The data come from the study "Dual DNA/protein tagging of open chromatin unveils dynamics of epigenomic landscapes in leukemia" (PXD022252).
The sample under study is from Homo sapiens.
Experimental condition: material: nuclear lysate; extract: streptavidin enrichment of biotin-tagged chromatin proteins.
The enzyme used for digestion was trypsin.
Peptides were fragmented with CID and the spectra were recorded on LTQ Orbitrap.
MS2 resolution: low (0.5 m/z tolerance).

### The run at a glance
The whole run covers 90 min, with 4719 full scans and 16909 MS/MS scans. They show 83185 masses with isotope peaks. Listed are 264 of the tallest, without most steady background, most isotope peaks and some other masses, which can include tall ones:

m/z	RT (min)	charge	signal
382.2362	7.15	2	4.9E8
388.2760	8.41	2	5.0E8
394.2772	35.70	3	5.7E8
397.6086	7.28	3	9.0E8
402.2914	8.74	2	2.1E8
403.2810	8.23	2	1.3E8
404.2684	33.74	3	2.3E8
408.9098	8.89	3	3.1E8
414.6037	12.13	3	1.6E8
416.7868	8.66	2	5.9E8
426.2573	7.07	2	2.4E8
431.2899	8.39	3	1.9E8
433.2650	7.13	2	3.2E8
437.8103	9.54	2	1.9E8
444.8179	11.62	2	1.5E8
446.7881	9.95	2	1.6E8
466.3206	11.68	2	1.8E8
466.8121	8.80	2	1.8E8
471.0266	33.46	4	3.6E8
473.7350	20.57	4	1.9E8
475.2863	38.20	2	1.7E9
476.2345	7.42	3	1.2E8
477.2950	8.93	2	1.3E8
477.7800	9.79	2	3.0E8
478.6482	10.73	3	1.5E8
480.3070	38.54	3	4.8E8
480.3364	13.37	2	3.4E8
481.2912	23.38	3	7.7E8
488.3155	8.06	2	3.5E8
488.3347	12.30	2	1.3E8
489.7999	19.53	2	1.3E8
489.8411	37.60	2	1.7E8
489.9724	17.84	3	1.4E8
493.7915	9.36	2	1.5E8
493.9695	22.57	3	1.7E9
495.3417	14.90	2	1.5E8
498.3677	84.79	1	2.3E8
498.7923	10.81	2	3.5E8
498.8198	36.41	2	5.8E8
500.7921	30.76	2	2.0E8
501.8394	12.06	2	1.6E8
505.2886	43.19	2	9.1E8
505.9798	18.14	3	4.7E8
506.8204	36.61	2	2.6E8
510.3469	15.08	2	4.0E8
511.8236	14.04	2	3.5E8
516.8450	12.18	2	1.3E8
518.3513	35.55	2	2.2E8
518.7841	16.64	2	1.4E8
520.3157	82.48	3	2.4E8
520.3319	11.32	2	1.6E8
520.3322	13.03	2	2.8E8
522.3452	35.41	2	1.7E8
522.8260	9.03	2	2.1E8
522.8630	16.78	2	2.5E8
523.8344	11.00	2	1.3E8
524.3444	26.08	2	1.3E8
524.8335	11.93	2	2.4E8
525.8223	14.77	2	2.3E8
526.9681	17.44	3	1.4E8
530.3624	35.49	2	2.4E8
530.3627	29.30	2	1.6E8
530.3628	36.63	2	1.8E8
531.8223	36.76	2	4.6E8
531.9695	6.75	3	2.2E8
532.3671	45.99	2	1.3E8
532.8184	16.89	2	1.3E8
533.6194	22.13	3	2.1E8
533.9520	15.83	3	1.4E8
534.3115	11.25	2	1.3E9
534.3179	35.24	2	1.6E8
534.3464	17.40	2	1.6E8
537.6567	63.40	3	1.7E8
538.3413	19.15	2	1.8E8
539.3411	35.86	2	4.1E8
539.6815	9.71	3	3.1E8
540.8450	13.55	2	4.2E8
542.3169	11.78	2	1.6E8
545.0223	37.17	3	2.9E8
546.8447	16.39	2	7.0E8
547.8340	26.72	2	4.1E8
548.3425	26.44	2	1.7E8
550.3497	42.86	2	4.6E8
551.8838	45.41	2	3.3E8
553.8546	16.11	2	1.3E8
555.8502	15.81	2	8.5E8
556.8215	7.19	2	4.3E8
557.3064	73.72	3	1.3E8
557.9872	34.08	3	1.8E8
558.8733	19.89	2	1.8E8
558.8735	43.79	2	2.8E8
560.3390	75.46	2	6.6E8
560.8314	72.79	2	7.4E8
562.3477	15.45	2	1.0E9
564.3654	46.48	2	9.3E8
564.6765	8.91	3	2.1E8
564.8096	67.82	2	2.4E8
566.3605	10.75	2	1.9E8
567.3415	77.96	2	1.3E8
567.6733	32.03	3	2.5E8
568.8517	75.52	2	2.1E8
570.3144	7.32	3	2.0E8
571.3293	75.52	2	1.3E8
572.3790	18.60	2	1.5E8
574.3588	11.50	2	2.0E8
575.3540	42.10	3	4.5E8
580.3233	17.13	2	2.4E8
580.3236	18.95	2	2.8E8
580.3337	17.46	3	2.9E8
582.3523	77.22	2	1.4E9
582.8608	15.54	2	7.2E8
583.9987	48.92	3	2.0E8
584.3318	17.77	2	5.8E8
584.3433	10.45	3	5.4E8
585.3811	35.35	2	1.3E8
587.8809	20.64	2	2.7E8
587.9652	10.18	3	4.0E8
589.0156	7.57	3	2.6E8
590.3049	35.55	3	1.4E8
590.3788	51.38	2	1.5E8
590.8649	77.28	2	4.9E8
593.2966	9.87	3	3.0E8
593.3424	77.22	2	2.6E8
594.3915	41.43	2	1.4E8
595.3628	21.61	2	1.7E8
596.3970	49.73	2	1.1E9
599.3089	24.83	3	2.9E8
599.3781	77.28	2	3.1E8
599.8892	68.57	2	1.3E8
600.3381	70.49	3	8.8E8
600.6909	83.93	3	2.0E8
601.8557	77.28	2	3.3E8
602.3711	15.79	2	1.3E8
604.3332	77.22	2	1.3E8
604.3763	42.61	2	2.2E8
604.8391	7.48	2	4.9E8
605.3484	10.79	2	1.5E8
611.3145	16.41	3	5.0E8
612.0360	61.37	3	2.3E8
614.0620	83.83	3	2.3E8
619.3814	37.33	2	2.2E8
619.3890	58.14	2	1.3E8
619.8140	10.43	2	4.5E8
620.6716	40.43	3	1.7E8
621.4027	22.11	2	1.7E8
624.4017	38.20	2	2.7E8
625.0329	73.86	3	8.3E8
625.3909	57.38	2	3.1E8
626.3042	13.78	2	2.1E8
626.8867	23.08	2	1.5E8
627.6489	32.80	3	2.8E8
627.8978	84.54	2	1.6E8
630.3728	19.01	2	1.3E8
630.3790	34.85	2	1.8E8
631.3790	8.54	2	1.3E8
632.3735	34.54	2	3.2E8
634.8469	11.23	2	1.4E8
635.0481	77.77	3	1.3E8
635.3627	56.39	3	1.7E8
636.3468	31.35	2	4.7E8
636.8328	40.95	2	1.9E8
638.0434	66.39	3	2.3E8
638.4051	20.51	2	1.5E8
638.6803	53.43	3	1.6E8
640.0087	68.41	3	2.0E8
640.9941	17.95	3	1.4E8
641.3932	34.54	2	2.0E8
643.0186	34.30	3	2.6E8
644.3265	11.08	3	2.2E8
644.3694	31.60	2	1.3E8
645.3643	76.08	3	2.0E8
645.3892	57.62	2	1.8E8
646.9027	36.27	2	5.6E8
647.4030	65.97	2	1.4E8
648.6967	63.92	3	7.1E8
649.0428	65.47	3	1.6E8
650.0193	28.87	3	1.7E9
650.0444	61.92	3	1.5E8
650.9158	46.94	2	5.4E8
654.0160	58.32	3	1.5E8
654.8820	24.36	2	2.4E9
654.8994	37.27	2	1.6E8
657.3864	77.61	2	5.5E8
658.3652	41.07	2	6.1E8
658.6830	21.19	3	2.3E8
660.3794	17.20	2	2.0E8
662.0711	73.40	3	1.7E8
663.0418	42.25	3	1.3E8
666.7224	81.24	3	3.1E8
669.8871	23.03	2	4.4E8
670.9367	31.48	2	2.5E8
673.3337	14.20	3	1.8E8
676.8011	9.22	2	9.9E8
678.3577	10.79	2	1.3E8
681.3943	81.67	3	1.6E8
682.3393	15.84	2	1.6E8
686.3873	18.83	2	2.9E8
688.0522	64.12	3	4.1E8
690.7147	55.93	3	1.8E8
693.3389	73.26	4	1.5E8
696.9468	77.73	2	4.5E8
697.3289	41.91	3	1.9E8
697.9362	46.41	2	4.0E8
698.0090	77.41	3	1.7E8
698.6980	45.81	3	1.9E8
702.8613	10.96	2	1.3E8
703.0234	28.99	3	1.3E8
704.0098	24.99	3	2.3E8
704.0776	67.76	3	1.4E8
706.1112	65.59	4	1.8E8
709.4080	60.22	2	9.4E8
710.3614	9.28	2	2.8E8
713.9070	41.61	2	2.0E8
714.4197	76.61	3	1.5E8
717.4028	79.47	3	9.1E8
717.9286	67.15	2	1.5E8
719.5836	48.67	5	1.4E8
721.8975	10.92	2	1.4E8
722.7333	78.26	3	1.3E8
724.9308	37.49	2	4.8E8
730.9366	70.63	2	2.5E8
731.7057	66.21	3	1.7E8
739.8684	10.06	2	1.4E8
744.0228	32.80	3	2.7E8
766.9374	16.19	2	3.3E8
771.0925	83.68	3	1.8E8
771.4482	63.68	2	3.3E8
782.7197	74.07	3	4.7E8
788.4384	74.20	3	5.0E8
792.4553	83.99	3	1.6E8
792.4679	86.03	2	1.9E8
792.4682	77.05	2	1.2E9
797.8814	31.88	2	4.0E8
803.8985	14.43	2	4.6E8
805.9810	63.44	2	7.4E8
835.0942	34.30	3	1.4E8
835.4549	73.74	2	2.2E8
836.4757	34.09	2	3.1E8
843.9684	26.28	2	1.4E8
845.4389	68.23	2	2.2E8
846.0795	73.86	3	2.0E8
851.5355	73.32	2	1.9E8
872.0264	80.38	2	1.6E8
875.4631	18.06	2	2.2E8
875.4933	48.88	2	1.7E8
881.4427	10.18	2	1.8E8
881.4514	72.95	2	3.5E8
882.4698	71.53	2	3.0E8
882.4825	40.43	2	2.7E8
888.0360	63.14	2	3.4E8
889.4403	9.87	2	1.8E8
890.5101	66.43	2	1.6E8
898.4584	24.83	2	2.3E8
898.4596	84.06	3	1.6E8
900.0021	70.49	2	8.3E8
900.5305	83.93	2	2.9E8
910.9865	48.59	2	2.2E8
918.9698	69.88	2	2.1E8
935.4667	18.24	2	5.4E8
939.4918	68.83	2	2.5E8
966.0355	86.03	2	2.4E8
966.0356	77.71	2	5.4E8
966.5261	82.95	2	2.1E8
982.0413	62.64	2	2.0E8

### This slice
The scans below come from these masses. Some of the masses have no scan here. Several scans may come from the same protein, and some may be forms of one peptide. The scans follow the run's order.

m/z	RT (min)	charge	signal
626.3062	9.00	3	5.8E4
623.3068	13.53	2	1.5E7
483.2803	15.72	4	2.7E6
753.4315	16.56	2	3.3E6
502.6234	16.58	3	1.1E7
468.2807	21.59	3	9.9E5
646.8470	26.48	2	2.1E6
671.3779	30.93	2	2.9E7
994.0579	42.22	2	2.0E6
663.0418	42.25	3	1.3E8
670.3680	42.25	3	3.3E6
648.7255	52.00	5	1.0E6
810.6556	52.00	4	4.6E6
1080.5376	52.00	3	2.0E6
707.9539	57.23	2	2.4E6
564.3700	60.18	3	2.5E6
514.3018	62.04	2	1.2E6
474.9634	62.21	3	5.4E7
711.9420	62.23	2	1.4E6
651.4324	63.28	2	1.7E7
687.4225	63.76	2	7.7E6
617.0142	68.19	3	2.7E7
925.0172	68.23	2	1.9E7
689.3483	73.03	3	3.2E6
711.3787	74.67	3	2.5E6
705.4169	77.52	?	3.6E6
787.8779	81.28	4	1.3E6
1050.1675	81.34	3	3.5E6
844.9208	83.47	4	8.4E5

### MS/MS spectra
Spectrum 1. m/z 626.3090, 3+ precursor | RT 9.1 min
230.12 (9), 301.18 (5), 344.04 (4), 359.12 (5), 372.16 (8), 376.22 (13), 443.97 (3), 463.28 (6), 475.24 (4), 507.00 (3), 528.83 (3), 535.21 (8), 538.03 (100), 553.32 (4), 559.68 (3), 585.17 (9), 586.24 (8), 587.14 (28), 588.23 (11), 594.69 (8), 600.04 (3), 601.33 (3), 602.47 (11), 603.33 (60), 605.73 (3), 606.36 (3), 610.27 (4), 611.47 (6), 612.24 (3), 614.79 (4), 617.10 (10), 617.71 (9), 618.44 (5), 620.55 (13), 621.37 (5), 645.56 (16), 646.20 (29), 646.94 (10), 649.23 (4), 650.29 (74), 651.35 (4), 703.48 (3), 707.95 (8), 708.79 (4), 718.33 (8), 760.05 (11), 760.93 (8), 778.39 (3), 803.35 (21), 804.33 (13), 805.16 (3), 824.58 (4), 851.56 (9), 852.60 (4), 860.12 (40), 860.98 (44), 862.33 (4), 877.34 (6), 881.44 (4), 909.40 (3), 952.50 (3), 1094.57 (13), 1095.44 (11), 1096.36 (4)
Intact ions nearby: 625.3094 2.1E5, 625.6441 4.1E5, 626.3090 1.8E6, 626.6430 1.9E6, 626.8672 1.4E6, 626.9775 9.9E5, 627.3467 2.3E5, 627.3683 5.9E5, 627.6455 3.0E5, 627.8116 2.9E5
Fragment ions: y1 at 376.22; y2 at 463.28; y8²⁺ at 538.03; b3 at 587.14; b3 isotope at 588.23; b9²⁺ at 603.33; parent-H2O³⁺ at 620.55; y10²⁺ at 646.20; y11²⁺ at 703.48; b11²⁺ at 707.95; y12²⁺ at 760.05; b5 at 803.35; b5 isotope at 804.33
Leading candidate: (tmt)-EIDTDSTSQGESK(tmt), carrying a sodium ion in place of a proton (+21.982 Da) at an undetermined site
Probability correct: 90%
Source protein: E3 SUMO-protein ligase RanBP2 (RANBP2, P49792)

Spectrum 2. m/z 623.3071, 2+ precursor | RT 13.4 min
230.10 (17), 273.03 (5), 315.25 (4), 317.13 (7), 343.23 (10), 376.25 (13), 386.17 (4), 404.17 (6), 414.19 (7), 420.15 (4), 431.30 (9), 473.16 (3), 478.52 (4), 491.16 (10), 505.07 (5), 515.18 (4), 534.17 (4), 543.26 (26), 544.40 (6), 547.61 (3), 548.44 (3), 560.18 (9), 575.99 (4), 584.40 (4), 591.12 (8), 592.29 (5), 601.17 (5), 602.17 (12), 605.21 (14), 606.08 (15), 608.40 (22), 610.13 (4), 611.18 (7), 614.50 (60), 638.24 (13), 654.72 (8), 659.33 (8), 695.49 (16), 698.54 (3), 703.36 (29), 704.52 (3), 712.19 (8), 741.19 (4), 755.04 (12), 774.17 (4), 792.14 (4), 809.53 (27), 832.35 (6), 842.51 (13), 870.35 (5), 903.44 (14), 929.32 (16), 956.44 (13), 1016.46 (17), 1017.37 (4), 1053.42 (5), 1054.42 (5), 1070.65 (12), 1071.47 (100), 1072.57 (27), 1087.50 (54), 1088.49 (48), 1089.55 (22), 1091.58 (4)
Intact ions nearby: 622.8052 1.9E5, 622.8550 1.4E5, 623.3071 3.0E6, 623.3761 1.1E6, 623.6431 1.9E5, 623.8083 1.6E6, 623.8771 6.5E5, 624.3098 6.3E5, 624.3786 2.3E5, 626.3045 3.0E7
Fragment ions: y2-NH3 at 273.03; b1 at 317.13; a2 at 376.25; b2-H2O at 386.17; b2 at 404.17; y3-NH3 at 420.15; b3-H2O at 473.16; b3 at 491.16; y4-NH3 at 534.17; y5 at 608.40; parent-H2O²⁺ at 614.50; b4 at 638.24; b5 at 695.49; b6 at 809.53; y7 at 842.51; y8 at 929.32; b7 at 956.44; b8-H2O at 1053.42; b8 at 1071.47; b8 isotope at 1072.57
Leading candidate: (tmt)-SSSFGNFDR
Probability correct: 99%
Source protein: SAM domain-containing protein SAMSN-1 (SAMSN1, Q9NSI8)

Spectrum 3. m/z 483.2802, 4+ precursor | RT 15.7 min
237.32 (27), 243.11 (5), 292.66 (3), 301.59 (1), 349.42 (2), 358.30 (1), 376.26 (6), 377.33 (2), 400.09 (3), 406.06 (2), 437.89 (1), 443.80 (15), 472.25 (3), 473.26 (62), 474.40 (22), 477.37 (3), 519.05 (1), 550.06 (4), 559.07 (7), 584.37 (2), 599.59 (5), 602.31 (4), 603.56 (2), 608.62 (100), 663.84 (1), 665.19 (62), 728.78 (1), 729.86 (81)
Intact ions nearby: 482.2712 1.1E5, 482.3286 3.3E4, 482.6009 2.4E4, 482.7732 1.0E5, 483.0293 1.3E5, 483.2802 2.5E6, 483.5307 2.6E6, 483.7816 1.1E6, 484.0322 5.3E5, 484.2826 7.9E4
Fragment ions: y2²⁺ at 237.32; y1 at 376.26; y1 isotope at 377.33; y2 at 473.26; y2 isotope at 474.40; b8²⁺ at 559.07; y3 at 602.31; b9²⁺ at 608.62; b10²⁺ at 665.19; b11²⁺ at 729.86
Leading candidate: (tmt)-RTPNETTSVLEPK(tmt)
Probability correct: 99%
Source protein: Arginine/serine-rich protein PNISR (PNISR, Q8TF01)

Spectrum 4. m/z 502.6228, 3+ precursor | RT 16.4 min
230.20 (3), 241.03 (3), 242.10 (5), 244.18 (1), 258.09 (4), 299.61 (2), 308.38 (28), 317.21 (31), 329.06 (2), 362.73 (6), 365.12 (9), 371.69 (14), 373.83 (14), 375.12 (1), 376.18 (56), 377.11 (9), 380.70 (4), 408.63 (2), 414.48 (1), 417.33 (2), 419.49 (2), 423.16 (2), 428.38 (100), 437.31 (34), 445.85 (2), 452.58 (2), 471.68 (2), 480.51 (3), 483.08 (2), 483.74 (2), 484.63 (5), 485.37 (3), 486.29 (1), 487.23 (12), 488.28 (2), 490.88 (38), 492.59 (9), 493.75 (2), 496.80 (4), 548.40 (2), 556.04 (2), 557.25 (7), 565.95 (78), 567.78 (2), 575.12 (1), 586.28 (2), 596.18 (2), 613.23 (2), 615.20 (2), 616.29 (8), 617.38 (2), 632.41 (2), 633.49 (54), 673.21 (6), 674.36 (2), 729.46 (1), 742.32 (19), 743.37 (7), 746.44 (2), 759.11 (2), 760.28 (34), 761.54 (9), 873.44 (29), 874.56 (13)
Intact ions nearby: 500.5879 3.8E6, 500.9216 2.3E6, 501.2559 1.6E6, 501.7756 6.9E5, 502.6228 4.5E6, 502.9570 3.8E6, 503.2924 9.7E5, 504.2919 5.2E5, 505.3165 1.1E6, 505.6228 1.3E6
Fragment ions: y3²⁺ at 317.21; y4-NH3²⁺ or y4-H2O²⁺ at 365.12; b5-H2O²⁺ at 371.69; y4²⁺ at 373.83; y1 at 376.18; y1 isotope at 377.11; b5²⁺ at 380.70; y5²⁺ at 417.33; b6-H2O²⁺ at 428.38; b6²⁺ at 437.31; y2-H2O at 487.23; y2-H2O isotope at 488.28; b8²⁺ at 565.95; b3 at 586.28; y3-H2O at 615.20; y3-NH3 at 616.29; y3-NH3 isotope at 617.38; y3 at 633.49; b4 at 673.21; b4 isotope at 674.36; b5-H2O at 742.32; b5-H2O isotope at 743.37; b5 at 760.28; b6 at 873.44; b6 isotope at 874.56
Leading candidate: (tmt)-LENSSLQEK(tmt)
Probability correct: 98%
Source protein: Hyaluronan mediated motility receptor (HMMR, O75330)

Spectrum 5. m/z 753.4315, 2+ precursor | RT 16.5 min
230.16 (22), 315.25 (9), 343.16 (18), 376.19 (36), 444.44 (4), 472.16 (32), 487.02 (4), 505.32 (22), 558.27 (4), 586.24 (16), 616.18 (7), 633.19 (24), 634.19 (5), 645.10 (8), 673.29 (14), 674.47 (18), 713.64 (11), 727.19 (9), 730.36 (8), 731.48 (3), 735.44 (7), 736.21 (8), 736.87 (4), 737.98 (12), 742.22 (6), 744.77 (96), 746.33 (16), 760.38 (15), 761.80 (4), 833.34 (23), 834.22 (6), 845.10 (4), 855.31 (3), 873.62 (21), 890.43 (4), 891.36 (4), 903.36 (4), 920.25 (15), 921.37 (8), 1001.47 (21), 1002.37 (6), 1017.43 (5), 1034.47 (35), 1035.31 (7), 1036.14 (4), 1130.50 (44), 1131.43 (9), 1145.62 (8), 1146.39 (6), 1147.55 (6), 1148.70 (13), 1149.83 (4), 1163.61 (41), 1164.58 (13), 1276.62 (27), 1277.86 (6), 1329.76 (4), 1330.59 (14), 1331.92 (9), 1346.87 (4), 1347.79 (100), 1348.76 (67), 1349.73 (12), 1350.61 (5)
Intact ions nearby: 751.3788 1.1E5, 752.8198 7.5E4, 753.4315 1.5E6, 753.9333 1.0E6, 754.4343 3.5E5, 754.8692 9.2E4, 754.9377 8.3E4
Same neutral mass as scan 4, at another charge and at about the same time. Recurring here: that scan's b3, b4, b5, y1 and y3.
Fragment ions: a1 at 315.25; b1 at 343.16; y1 at 376.19; b2 at 472.16; y2 at 505.32; a3 at 558.27; b3 at 586.24; y3-NH3 at 616.18; y3 at 633.19; y3 isotope at 634.19; b4 at 673.29; b5-H2O at 742.22; parent-H2O²⁺ at 744.77; y4 at 746.33; b5 at 760.38; y5 at 833.34; y5 isotope at 834.22; b6-H2O at 855.31; y6-NH3 at 903.36; b7 at 1001.47; b7 isotope at 1002.37; y7-NH3 at 1017.43; y7 at 1034.47; y7 isotope at 1035.31; b8 at 1130.50; b8 isotope at 1131.43; y8 at 1163.61; y8 isotope at 1164.58
Leading candidate: (tmt)-LENSSLQEK(tmt)
Probability correct: 99%
Source protein: Hyaluronan mediated motility receptor (HMMR, O75330)

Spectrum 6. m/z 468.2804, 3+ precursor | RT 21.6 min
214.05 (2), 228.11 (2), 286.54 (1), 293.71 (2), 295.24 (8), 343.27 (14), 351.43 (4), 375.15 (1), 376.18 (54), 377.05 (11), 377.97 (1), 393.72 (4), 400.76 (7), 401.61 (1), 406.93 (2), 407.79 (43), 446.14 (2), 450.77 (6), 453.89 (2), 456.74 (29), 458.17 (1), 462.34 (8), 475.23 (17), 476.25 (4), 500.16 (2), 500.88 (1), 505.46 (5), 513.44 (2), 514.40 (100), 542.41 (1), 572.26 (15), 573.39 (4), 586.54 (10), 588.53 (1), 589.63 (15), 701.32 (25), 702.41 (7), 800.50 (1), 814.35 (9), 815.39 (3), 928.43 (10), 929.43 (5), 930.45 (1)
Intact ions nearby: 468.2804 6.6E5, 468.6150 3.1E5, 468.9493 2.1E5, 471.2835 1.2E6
Fragment ions: b3²⁺ at 293.71; y3²⁺ at 295.24; y1 at 376.18; y1 isotope at 377.05; b5²⁺ at 407.79; parent-H2O³⁺ at 462.34; y2 at 475.23; y2 isotope at 476.25; b7-H2O²⁺ at 505.46; b7²⁺ at 514.40; y3-NH3 at 572.26; y3-NH3 isotope at 573.39; b4 at 701.32; b5 at 814.35; b5 isotope at 815.39; b6 at 928.43
Leading candidate: (tmt)-QVEDLNVK(tmt)
Probability correct: 98%
Source protein: Hyaluronan mediated motility receptor (HMMR, O75330)

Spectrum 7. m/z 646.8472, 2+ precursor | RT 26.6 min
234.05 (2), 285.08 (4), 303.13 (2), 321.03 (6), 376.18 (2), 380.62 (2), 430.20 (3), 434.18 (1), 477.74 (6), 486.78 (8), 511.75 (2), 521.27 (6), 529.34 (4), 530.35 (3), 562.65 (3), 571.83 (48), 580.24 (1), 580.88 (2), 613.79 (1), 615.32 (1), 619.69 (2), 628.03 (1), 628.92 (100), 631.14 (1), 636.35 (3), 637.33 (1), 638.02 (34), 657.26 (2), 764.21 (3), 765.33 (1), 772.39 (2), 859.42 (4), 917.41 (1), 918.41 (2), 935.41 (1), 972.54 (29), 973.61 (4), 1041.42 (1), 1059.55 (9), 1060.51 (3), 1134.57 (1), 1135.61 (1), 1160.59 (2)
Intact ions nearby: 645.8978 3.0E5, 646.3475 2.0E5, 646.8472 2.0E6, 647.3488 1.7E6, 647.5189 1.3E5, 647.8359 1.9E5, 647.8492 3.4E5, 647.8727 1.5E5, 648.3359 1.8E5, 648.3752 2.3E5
Fragment ions: y2 at 234.05; y3 at 321.03; b2 at 430.20; y4 at 434.18; y5 at 521.27; b3 at 529.34; y6 at 636.35; y6 isotope at 637.33; parent-H2O²⁺ at 638.02; b4 at 657.26; y7 at 764.21; y7 isotope at 765.33; b5 at 772.39; b6 at 859.42; b7 at 972.54; b7 isotope at 973.61; b8 at 1059.55; b8 isotope at 1060.51; b9 at 1160.59
Leading candidate: (tmt)-SLVQDSLSTN
Probability correct: 99%
Source protein: TP53-binding protein 1 (TP53BP1, Q12888)

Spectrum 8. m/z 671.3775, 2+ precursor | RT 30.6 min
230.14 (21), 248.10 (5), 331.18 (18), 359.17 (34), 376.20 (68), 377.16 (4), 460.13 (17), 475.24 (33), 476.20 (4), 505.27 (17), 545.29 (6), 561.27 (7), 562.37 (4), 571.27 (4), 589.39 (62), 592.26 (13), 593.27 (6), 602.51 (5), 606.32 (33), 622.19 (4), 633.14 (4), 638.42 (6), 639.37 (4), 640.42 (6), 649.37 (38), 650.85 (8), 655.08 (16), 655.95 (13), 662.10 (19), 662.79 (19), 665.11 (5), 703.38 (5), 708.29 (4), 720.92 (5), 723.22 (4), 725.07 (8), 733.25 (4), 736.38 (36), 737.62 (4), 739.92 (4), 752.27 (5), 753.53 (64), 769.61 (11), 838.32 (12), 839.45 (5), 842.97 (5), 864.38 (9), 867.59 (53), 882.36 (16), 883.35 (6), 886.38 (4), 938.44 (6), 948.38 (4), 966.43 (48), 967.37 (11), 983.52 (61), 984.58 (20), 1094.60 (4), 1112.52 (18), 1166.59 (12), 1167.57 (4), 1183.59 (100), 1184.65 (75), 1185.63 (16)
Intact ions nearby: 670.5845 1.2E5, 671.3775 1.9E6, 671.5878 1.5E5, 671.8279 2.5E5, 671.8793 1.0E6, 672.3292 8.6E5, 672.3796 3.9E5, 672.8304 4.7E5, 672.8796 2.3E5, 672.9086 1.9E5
Fragment ions: a1 at 331.18; b1 at 359.17; y1 at 376.20; b2 at 460.13; y2 at 475.24; y2 isotope at 476.20; a3 at 561.27; b3-H2O at 571.27; b3 at 589.39; y3 at 606.32; parent-H2O²⁺ at 662.10; a4 at 708.29; b4 at 736.38; y4 at 753.53; y5-H2O at 864.38; b5 at 867.59; y5 at 882.36; y5 isotope at 883.35; a6 at 938.44; b6-H2O at 948.38; b6 at 966.43; b6 isotope at 967.37; y6 at 983.52; y6 isotope at 984.58
Leading candidate: (tmt)-ETEFMVK(tmt)
Probability correct: 99%
Source protein: Ligand-dependent nuclear receptor-interacting factor 1 (LRIF1, Q5T3J3)

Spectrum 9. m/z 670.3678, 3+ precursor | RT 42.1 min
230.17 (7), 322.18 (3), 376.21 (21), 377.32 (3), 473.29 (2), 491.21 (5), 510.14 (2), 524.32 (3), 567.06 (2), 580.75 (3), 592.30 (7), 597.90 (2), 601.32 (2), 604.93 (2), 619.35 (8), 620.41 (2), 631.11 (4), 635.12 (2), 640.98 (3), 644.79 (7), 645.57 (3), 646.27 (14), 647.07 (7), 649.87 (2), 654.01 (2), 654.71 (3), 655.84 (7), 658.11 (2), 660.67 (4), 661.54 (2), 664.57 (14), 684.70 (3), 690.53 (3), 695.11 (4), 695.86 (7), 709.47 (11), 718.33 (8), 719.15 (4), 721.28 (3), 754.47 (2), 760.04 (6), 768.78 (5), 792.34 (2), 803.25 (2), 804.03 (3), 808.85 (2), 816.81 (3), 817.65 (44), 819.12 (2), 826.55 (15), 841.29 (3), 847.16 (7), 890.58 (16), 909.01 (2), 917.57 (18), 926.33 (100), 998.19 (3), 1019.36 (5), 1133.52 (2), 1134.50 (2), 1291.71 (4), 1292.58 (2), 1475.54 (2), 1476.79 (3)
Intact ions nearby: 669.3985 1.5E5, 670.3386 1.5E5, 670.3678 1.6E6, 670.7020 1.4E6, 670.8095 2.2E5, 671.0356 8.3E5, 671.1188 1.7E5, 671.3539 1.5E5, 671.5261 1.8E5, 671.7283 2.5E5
Fragment ions: y1 at 376.21; y1 isotope at 377.32; y3 at 592.30; b4 at 619.35; b4 isotope at 620.41; y9²⁺ at 646.27; parent-H2O³⁺ at 664.57; y10²⁺ at 695.86; b11²⁺ at 709.47; b5 at 718.33; b5 isotope at 719.15; b13²⁺ at 817.65; y13²⁺ at 847.16; y9 at 1291.71; y9 isotope at 1292.58
Leading candidate: (tmt)-SSSQVPPILQETDK(tmt), carrying a sodium ion in place of a proton (+21.982 Da) at an undetermined site
Probability correct: 90%
Source protein: Protein LYRIC (MTDH, Q86UE4)

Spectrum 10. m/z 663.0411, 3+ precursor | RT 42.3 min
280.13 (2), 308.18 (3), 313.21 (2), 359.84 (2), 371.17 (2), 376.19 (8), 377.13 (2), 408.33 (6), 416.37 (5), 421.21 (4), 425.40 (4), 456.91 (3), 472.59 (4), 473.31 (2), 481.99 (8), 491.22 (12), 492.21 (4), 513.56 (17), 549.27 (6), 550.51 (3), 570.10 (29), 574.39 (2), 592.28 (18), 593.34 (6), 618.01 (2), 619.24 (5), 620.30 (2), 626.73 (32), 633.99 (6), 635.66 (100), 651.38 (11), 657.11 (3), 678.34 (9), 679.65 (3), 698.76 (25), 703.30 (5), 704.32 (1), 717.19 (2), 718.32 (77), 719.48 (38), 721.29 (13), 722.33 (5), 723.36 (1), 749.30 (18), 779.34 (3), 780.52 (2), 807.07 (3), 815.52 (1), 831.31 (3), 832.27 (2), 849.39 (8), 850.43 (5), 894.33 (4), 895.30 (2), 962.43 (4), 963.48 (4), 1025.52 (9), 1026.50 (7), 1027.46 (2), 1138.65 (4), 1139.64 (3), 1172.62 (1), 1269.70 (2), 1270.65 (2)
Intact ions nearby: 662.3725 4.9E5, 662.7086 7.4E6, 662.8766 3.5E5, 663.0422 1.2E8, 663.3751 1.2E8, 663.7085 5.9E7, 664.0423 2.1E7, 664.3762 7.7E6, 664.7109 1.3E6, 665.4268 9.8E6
Relative to scan 9, the neutral mass is about 21.98 Da lighter. Shared peaks include scan 9's b4, b5, y1 and y3. Shifted by that mass, divided by the ion's charge: scan 9's b11²⁺ to 698.76, y9 to 1269.70, y9²⁺ to 635.66.
Fragment ions: y1 at 376.19; y1 isotope at 377.13; y2 or b3 at 491.22; b8²⁺ at 513.56; b9²⁺ at 570.10; y3 at 592.28; y3 isotope at 593.34; b4 at 619.24; b4 isotope at 620.30; y9-H2O²⁺ or y9-NH3²⁺ at 626.73; b10²⁺ at 633.99; y9²⁺ at 635.66; b11²⁺ at 698.76; y4-H2O at 703.30; y4-H2O isotope at 704.32; b5 at 718.32; b5 isotope at 719.48; y4 at 721.29; y4 isotope at 722.33; b12²⁺ or y11²⁺ at 749.30; y5-H2O at 831.31; y5 at 849.39; y5 isotope at 850.43; y6 at 962.43; b8 at 1025.52; b8 isotope at 1026.50; b9 at 1138.65; b9 isotope at 1139.64; y8 at 1172.62; y9 at 1269.70
Leading candidate: (tmt)-SSSQVPPILQETDK(tmt)
Probability correct: 99%
Source protein: Protein LYRIC (MTDH, Q86UE4)

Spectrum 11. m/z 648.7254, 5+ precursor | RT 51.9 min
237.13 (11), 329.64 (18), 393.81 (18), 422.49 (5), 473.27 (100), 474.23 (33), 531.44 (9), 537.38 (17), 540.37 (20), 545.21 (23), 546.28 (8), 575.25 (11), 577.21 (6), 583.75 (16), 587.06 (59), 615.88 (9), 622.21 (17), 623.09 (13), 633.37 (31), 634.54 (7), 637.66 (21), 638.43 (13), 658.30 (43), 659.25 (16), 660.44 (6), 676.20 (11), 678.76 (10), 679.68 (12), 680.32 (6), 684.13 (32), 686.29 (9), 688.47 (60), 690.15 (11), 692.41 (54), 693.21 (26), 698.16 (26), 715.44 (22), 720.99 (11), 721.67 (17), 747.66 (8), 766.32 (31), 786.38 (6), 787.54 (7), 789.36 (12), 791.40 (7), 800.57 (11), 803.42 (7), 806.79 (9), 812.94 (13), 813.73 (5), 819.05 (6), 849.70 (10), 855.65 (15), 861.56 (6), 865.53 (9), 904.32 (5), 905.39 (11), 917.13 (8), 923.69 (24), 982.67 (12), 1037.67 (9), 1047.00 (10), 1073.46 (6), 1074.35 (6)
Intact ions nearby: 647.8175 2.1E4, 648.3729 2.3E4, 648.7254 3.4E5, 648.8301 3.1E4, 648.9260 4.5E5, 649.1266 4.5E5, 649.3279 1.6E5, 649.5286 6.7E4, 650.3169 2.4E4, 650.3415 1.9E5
Fragment ions: y2²⁺ at 237.13; y2 at 473.27; y2 isotope at 474.23; y8²⁺ at 540.37; b3 at 545.21; b3 isotope at 546.28; y9²⁺ at 583.75; y10²⁺ at 633.37; b4 at 658.30; b4 isotope at 659.25; b13²⁺ at 766.32; y14²⁺ at 855.65; b16²⁺ at 923.69; b18²⁺ at 1037.67; b8 at 1073.46
Leading candidate: (tmt)-TDVIQGDDVADATSEVEVSSTSETTPK(tmt)
Probability correct: 90%
Source protein: E3 SUMO-protein ligase RanBP2 (RANBP2, P49792)

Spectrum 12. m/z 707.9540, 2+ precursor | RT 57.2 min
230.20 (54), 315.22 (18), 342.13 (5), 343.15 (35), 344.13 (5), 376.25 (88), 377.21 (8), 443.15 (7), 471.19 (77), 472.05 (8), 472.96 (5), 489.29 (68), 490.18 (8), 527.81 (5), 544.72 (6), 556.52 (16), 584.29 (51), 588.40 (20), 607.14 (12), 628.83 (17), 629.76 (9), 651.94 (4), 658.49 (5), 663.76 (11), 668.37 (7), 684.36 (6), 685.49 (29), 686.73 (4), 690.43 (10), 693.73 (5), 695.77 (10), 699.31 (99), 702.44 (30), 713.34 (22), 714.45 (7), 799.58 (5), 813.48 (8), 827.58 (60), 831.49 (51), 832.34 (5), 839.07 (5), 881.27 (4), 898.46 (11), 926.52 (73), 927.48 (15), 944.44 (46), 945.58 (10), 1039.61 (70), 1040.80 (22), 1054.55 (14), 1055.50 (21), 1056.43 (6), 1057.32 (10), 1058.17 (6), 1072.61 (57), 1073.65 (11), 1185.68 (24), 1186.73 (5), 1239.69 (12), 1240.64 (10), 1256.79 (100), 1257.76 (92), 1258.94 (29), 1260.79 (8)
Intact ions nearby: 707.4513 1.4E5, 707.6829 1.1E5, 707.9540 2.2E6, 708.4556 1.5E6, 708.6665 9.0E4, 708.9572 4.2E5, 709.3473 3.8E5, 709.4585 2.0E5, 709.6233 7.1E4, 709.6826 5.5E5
Fragment ions: a1 at 315.22; b1 at 343.15; y1 at 376.25; y1 isotope at 377.21; a2 at 443.15; b2 at 471.19; b2 isotope at 472.05; y2 at 489.29; y2 isotope at 490.18; y7-H2O²⁺ at 527.81; b3 at 584.29; y3 at 588.40; y4-H2O at 684.36; y4-NH3 or a4 at 685.49; parent-H2O²⁺ at 699.31; y4 at 702.44; b4 at 713.34; b4 isotope at 714.45; y5-H2O at 813.48; b5 at 827.58; y5 at 831.49; y5 isotope at 832.34; b6 at 926.52; b6 isotope at 927.48; y6 at 944.44; y6 isotope at 945.58; b7 at 1039.61; b7 isotope at 1040.80; y7-H2O at 1054.55; y7-NH3 at 1055.50; y7-NH3 isotope at 1056.43; y7 at 1072.61; y7 isotope at 1073.65
Leading candidate: (tmt)-LQLENVIK(tmt)
Probability correct: 99%
Source protein: Sodium channel and clathrin linker 1 (SCLT1, Q96NL6)

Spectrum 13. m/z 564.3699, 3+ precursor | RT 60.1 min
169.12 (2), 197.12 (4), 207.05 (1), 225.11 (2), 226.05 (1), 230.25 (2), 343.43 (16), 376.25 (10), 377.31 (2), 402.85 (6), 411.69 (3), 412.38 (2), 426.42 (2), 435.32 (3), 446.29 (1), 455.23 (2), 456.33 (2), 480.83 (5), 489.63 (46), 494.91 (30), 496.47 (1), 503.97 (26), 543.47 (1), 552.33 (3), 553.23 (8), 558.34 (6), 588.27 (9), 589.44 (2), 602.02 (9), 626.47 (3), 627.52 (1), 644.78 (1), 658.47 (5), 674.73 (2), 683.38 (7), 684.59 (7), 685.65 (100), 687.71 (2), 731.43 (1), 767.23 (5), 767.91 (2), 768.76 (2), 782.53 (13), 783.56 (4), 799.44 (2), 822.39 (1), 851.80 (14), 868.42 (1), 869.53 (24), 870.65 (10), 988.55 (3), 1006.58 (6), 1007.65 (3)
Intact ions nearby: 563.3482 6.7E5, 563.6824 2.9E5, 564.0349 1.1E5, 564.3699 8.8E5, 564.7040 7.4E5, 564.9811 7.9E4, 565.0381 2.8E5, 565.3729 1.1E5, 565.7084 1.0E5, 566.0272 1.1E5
Fragment ions: y4²⁺ or b1 at 343.43; y1 at 376.25; y1 isotope at 377.31; y5²⁺ at 411.69; b7-H2O²⁺ at 426.42; b7²⁺ at 435.32; y6²⁺ at 455.23; y2 at 489.63; b8-H2O²⁺ at 494.91; b8²⁺ at 503.97; b9²⁺ at 552.33; y3 at 588.27; y3 isotope at 589.44; b10²⁺ at 602.02; b4 at 626.47; b4 isotope at 627.52; b11²⁺ at 658.47; b5 at 683.38; y4 at 685.65; b6 at 782.53; b6 isotope at 783.56; b7 at 869.53; b7 isotope at 870.65; b8-H2O at 988.55; b8 at 1006.58; b8 isotope at 1007.65
Leading candidate: (tmt)-LIGLGVSHPVLK(tmt)
Probability correct: 99%
Source protein: Cytochrome b-c1 complex subunit 2, mitochondrial (UQCRC2, P22695)

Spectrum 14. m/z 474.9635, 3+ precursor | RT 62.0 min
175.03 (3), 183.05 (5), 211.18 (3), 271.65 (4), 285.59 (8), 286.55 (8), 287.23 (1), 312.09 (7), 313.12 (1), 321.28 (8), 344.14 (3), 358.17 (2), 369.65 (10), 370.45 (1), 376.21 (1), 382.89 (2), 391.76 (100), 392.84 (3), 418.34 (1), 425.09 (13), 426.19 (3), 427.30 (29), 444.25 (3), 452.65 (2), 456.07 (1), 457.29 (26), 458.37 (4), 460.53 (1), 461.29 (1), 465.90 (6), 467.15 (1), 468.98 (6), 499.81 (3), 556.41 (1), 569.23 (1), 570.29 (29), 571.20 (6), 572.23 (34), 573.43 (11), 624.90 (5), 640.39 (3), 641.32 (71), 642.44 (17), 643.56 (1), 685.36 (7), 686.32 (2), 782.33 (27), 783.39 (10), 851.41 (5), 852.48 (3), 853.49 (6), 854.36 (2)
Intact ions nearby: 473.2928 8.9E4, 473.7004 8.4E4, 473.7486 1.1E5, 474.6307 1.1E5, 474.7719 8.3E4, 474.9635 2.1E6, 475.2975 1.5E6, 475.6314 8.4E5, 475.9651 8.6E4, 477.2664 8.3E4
Fragment ions: y1 at 175.03; y2 at 312.09; b1 at 344.14; b5²⁺ at 369.65; y6²⁺ at 391.76; y3 at 425.09; y7²⁺ at 427.30; b2 at 457.29; b2 isotope at 458.37; b7²⁺ at 499.81; b3 at 570.29; b3 isotope at 571.20; y4 at 572.23; y4 isotope at 573.43; b9²⁺ at 624.90; b4 at 641.32; b4 isotope at 642.44; y5 at 685.36; y5 isotope at 686.32; y6 at 782.33; y6 isotope at 783.39; b6 at 851.41; b6 isotope at 852.48; y7 at 853.49; y7 isotope at 854.36
Leading candidate: (tmt)-NLIAPIFLHR
Probability correct: 99%
Source protein: Polycomb protein SUZ12 (SUZ12, Q15022)

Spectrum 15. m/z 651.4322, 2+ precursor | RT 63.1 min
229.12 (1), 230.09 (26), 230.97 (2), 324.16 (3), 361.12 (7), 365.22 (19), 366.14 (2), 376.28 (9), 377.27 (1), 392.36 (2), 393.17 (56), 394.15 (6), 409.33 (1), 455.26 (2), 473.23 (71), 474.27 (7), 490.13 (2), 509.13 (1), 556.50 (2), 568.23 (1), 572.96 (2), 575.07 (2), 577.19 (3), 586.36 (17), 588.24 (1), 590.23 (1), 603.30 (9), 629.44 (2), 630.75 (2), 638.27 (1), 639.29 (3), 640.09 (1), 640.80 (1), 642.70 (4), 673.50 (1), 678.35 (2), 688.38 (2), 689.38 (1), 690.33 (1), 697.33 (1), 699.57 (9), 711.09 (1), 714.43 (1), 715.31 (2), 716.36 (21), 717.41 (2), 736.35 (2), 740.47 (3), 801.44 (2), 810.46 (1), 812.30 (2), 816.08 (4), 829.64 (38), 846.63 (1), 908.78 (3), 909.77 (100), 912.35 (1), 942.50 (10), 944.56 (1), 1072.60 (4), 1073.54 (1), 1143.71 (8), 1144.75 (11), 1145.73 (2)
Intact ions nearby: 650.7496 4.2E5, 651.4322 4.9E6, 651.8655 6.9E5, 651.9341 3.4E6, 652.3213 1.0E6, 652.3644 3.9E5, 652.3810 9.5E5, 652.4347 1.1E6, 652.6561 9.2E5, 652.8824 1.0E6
Fragment ions: a1 at 365.22; y1 at 376.28; y1 isotope at 377.27; b1 at 393.17; b1 isotope at 394.15; y2 at 473.23; y2 isotope at 474.27; y3 at 586.36; b3 at 603.30; a4 at 688.38; y4 at 699.57; b4 at 716.36; b4 isotope at 717.41; b5 at 829.64; y6 at 909.77
Leading candidate: (tmt)-YPLLLPK(tmt)
Probability correct: 99%
Source protein: GON-4-like protein (GON4L, Q3T8J9) (or a close relative)

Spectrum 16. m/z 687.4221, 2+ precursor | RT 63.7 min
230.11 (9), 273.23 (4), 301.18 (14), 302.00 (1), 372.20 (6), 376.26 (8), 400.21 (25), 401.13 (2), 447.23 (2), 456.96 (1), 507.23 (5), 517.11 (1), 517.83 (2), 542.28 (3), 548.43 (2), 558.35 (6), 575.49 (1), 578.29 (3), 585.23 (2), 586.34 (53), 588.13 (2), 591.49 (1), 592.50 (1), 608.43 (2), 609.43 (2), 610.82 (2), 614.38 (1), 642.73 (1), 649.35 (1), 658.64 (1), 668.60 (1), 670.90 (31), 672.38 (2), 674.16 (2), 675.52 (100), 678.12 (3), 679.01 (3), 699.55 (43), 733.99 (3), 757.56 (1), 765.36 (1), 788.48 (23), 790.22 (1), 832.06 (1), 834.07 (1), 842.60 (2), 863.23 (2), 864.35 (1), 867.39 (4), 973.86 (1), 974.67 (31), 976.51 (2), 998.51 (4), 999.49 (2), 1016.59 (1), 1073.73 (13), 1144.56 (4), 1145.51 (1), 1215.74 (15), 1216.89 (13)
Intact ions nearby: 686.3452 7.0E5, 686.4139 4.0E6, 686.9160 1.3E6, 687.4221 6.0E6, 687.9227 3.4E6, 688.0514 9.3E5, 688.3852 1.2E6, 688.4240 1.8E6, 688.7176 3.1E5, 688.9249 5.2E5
Fragment ions: a1 at 273.23; b1 at 301.18; a2 at 372.20; y1 at 376.26; b2 at 400.21; b2 isotope at 401.13; y2 at 507.23; a3 at 558.35; y3 at 578.29; b3 at 586.34; y4 at 675.52; b4 at 699.55; y5 at 788.48; b6 at 867.39; y6 at 974.67; b7 at 998.51; b7 isotope at 999.49; y7 at 1073.73
Leading candidate: (tmt)-AVWLPAMK(tmt)
Probability correct: 99%
Source protein: AP-1 complex subunit beta-1 (AP1B1, Q10567)

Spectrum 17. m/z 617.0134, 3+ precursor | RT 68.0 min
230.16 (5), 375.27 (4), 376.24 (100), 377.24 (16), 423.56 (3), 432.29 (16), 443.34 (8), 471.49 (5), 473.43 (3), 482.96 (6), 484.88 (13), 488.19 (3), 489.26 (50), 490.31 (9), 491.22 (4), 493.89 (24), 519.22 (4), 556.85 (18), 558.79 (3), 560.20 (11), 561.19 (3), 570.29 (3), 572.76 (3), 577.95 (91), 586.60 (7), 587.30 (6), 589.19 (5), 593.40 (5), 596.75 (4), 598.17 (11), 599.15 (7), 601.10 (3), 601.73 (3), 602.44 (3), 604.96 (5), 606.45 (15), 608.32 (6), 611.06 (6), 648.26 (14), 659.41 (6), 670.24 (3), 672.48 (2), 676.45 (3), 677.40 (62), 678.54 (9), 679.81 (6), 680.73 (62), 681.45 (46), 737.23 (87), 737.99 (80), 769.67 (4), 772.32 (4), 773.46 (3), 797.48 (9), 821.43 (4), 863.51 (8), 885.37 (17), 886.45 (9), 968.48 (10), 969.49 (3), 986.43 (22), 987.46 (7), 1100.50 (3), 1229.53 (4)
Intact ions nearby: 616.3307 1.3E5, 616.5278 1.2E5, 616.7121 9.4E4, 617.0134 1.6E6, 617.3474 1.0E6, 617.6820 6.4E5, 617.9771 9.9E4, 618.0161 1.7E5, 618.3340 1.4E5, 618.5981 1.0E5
Fragment ions: y1 at 376.24; y1 isotope at 377.24; b2 or y5²⁺ at 432.29; b7²⁺ at 443.34; y6²⁺ at 482.96; b8-H2O²⁺ at 484.88; y2 or b3 at 489.26; b8²⁺ at 493.89; b4 at 560.20; b4 isotope at 561.19; b9-H2O²⁺ at 577.95; y8²⁺ at 596.75; b10-H2O²⁺ at 606.45; y4-H2O at 659.41; y4 at 677.40; y4 isotope at 678.54; y10²⁺ or b11²⁺ at 680.73; b12²⁺ at 737.23; b6 at 772.32; y5 at 863.51; b7 at 885.37; b7 isotope at 886.45; b8-H2O at 968.48; b8-H2O isotope at 969.49; b8 at 986.43; b8 isotope at 987.46; b10 at 1229.53
Leading candidate: (tmt)-TTGAPDITWGMLK(tmt)
Probability correct: 99%
Source protein: Periphilin-1 (PPHLN1, Q8NEY8)

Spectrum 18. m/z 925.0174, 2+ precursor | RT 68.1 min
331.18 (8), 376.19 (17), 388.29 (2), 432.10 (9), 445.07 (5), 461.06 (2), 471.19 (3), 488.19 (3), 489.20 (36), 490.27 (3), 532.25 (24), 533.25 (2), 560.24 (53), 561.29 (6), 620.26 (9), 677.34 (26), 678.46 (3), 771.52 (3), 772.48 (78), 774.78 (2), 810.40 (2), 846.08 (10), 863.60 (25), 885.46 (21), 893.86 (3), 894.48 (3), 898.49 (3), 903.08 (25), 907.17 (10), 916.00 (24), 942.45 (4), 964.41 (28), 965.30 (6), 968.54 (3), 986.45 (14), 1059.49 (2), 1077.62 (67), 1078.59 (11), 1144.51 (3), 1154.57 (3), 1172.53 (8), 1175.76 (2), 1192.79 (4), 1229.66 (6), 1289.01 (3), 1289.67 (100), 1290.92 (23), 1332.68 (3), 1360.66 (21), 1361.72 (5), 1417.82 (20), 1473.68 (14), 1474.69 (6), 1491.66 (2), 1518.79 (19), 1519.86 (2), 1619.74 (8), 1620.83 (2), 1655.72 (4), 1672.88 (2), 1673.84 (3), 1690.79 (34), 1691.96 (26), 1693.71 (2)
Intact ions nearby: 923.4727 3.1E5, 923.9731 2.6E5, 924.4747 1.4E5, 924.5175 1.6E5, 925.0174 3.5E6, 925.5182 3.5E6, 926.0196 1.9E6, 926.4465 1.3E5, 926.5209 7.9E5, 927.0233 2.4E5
The same neutral mass as scan 17, in a different charge state and at about the same time. Shared peaks include scan 17's b4, b6, b7, b8, b10, y1, y4 and y5.
Fragment ions: b1 at 331.18; y1 at 376.19; b2 at 432.10; b3-H2O at 471.19; b3 or y2 at 489.20; a4 at 532.25; b4 at 560.24; b4 isotope at 561.29; y3 at 620.26; y4 at 677.34; y4 isotope at 678.46; b6 at 772.48; y5 at 863.60; b7 at 885.46; parent-H2O²⁺ at 916.00; y6 at 964.41; y6 isotope at 965.30; b8-H2O at 968.54; b8 at 986.45; y7-H2O at 1059.49; y7 at 1077.62; y7 isotope at 1078.59; a9 at 1144.51; b9-H2O at 1154.57; b9 at 1172.53; b10 at 1229.66; y9 at 1289.67; a11 at 1332.68; y10 at 1360.66; y10 isotope at 1361.72; y11 at 1417.82; b12 at 1473.68; b12 isotope at 1474.69; y12 at 1518.79; y12 isotope at 1519.86
Leading candidate: (tmt)-TTGAPDITWGMLK(tmt)
Probability correct: 99%
Source protein: Periphilin-1 (PPHLN1, Q8NEY8)

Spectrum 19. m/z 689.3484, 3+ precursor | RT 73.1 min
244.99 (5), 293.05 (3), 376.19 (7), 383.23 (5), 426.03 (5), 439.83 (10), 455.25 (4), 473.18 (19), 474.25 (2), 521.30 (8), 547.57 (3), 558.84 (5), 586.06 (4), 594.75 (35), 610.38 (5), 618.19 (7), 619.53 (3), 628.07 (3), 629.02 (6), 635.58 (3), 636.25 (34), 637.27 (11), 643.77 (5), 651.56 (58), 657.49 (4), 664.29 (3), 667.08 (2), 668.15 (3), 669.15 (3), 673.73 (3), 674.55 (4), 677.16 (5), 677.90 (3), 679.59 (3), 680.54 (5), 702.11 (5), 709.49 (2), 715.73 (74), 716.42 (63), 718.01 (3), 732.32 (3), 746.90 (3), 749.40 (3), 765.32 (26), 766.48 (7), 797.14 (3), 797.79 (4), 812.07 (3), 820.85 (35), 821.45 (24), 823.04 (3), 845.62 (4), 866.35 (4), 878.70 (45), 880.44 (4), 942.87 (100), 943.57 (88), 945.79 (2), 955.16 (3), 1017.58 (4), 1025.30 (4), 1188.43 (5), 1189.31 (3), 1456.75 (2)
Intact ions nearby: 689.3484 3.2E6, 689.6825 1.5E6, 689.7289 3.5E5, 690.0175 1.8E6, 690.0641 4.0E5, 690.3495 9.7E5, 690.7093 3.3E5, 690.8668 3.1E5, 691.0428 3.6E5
Fragment ions: y2-H2O at 293.05; b1 at 383.23; y3 at 426.03; y7²⁺ or b2 at 439.83; y4-H2O at 521.30; b8²⁺ at 594.75; y5-H2O at 618.19; y5 at 636.25; y5 isotope at 637.27; b9²⁺ at 651.56; b4-H2O at 664.29; b10²⁺ at 715.73; y6 at 765.32; y6 isotope at 766.48; b12²⁺ at 820.85; b13²⁺ at 878.70; b14²⁺ at 942.87
Leading candidate: (tmt)-H(ox)GLEVIYMIEPIDEY
Probability correct: 65%
Other candidates: (tmt)-HGLEVIYM(ox)IEPIDEY (confidence 35%)
The peaks do not settle the modification site.
Source protein: Heat shock protein HSP 90-alpha (HSP90AA1, P07900)

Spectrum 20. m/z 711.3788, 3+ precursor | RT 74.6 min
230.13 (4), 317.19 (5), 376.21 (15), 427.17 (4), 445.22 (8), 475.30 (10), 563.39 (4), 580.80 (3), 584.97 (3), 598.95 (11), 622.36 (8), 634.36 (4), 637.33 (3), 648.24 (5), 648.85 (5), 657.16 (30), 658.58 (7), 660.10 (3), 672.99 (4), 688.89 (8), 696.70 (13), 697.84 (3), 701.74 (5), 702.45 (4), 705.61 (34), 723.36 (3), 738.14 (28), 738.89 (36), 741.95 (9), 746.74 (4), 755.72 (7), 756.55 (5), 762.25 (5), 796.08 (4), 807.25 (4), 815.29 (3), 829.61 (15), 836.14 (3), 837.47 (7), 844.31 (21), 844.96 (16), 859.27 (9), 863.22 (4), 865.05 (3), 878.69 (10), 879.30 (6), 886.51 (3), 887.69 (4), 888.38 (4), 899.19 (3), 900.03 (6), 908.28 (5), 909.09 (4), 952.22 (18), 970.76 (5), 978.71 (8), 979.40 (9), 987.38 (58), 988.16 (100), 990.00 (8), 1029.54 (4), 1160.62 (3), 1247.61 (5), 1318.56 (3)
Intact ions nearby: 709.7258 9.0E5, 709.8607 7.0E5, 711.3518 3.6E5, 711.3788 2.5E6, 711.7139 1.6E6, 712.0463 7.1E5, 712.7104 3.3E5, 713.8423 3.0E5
Fragment ions: no ion series assigned
Leading candidate: none found

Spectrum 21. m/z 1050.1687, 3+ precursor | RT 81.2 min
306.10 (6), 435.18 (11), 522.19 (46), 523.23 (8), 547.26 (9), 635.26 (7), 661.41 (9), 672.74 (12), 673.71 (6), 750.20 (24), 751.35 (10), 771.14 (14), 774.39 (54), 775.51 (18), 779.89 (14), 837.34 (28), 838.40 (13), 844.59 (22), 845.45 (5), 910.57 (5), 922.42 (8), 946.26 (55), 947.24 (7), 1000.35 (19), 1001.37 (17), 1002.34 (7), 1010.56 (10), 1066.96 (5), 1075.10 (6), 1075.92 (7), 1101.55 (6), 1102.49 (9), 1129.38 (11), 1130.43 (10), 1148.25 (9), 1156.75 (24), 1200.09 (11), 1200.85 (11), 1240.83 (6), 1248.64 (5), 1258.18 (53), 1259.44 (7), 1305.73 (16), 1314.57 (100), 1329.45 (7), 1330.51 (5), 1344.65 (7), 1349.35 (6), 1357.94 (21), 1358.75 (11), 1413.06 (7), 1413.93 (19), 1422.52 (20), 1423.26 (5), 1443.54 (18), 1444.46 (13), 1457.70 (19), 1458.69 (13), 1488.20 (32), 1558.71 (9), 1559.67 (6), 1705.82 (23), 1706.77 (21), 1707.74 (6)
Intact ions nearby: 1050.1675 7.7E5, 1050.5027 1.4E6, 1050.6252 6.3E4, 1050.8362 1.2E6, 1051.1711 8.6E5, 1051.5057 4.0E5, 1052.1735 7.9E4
Fragment ions: y2 at 306.10; y3 at 435.18; y4 at 522.19; y4 isotope at 523.23; b3 at 547.26; y5 at 635.26; b4 at 661.41; b10²⁺ at 672.74; y6 at 750.20; y6 isotope at 751.35; b5 at 774.39; b5 isotope at 775.51; b12²⁺ at 779.89; y7 at 837.34; y7 isotope at 838.40; b13-H2O²⁺ at 844.59; b14²⁺ at 910.57; b15²⁺ at 946.26; y8 at 1000.35; b16²⁺ at 1010.56; b17²⁺ at 1075.10; b8 at 1101.55; y9 at 1129.38; b18²⁺ at 1156.75; b19²⁺ at 1200.09; b20-H2O²⁺ at 1248.64; b21²⁺ at 1314.57; y11 at 1329.45; y11 isotope at 1330.51; b10 at 1344.65; b22²⁺ at 1357.94; b23-H2O²⁺ at 1413.06; b23²⁺ at 1422.52; y12 at 1443.54; y12 isotope at 1444.46; b11 at 1457.70; b11 isotope at 1458.69; b12 at 1558.71; b12 isotope at 1559.67; b13 at 1705.82; b13 isotope at 1706.77
Leading candidate: (tmt)-AFVNLPTENELTFNAEEYSDISEMR
Probability correct: 99%
Source protein: Nck-associated protein 1 (NCKAP1, Q9Y2A7)

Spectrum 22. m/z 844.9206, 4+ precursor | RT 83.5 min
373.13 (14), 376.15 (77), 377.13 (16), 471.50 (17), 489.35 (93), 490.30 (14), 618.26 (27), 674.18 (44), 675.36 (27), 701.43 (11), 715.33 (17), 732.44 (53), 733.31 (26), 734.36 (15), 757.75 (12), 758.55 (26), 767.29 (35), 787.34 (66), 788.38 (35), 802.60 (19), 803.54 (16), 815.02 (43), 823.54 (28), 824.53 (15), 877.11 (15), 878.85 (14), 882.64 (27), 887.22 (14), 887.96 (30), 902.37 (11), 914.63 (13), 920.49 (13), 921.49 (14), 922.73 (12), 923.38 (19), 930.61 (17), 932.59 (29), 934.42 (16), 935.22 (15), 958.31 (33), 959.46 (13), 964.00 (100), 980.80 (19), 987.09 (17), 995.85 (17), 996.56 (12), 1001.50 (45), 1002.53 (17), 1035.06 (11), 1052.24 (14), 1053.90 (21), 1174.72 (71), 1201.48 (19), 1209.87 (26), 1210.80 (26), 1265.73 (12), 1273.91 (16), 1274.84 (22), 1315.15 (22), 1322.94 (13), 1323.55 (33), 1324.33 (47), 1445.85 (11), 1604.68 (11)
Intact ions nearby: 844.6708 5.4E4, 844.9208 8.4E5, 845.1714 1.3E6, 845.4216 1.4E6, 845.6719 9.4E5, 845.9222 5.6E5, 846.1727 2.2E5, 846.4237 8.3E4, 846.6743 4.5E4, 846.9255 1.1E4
Fragment ions: b4 at 373.13; y1 at 376.15; y1 isotope at 377.13; y2 at 489.35; y2 isotope at 490.30; y3 at 618.26; b7 at 674.18; y4-NH3 at 715.33; y4 at 732.44; y4 isotope at 733.31; b14-H2O²⁺ or y11²⁺ at 757.75; b14²⁺ at 767.29; b8 at 787.34; b8 isotope at 788.38; b15²⁺ at 802.60; y12²⁺ at 823.54; b9 at 934.42; b19²⁺ at 1053.90; b24²⁺ at 1323.55
Leading candidate: GAEDPGFIFNNEQLAQMNEQLAQVNELK(tmt)
Probability correct: 90%
Source protein: Shugoshin 2 (SGO2, Q562F6)

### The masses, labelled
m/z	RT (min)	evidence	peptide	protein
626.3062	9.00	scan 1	(tmt)-EIDTDSTSQGESK(tmt) with a sodium ion in place of a proton (+21.982 Da); the site is not settled	RANBP2
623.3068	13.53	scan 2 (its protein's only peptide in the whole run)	(tmt)-SSSFGNFDR	SAMSN1 (rests on one peptide)
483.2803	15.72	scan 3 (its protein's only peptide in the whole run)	(tmt)-RTPNETTSVLEPK(tmt)	PNISR (rests on one peptide)
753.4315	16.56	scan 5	(tmt)-LENSSLQEK(tmt)	HMMR
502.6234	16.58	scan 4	(tmt)-LENSSLQEK(tmt)	HMMR
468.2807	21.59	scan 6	(tmt)-QVEDLNVK(tmt)	HMMR
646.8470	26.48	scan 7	(tmt)-SLVQDSLSTN	TP53BP1
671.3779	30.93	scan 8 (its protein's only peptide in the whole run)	(tmt)-ETEFMVK(tmt)	LRIF1 (rests on one peptide)
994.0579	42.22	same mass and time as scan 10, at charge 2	(tmt)-SSSQVPPILQETDK(tmt)	MTDH
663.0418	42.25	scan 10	(tmt)-SSSQVPPILQETDK(tmt)	MTDH
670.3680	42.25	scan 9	(tmt)-SSSQVPPILQETDK(tmt) plus a sodium ion in place of a proton (+21.982 Da), site not determined	MTDH
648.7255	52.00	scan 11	(tmt)-TDVIQGDDVADATSEVEVSSTSETTPK(tmt)	RANBP2
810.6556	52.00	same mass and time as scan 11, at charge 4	(tmt)-TDVIQGDDVADATSEVEVSSTSETTPK(tmt)	RANBP2
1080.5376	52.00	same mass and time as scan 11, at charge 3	(tmt)-TDVIQGDDVADATSEVEVSSTSETTPK(tmt)	RANBP2
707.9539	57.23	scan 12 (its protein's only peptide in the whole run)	(tmt)-LQLENVIK(tmt)	SCLT1 (rests on one peptide)
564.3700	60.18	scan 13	(tmt)-LIGLGVSHPVLK(tmt)	UQCRC2
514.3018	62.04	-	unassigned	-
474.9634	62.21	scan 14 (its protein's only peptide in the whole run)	(tmt)-NLIAPIFLHR	SUZ12 (rests on one peptide)
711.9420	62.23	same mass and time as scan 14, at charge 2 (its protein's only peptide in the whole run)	(tmt)-NLIAPIFLHR	SUZ12 (rests on one peptide)
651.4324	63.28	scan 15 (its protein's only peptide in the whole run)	(tmt)-YPLLLPK(tmt)	GON4L (or a close relative) (rests on one peptide)
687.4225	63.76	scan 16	(tmt)-AVWLPAMK(tmt)	AP1B1
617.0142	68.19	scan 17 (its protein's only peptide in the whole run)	(tmt)-TTGAPDITWGMLK(tmt)	PPHLN1 (rests on one peptide)
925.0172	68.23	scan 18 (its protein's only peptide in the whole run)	(tmt)-TTGAPDITWGMLK(tmt)	PPHLN1 (rests on one peptide)
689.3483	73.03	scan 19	(tmt)-H(ox)GLEVIYMIEPIDEY (site uncertain)	HSP90AA1
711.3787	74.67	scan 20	unassigned	-
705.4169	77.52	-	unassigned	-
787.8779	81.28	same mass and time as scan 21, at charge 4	(tmt)-AFVNLPTENELTFNAEEYSDISEMR	NCKAP1
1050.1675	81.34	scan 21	(tmt)-AFVNLPTENELTFNAEEYSDISEMR	NCKAP1
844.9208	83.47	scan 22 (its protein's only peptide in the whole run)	GAEDPGFIFNNEQLAQMNEQLAQVNELK(tmt)	SGO2 (rests on one peptide)

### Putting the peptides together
- Scans 1 and 11: 2 peptides of E3 SUMO-protein ligase RanBP2 (RANBP2, P49792). These scans cover residues 2480-2506 and 2824-2836 of its 3224 residues.
- Scans 4, 5 and 6: 2 peptides of Hyaluronan mediated motility receptor (HMMR, O75330). These scans cover residues 285-292 and 475-483 of its 724 residues.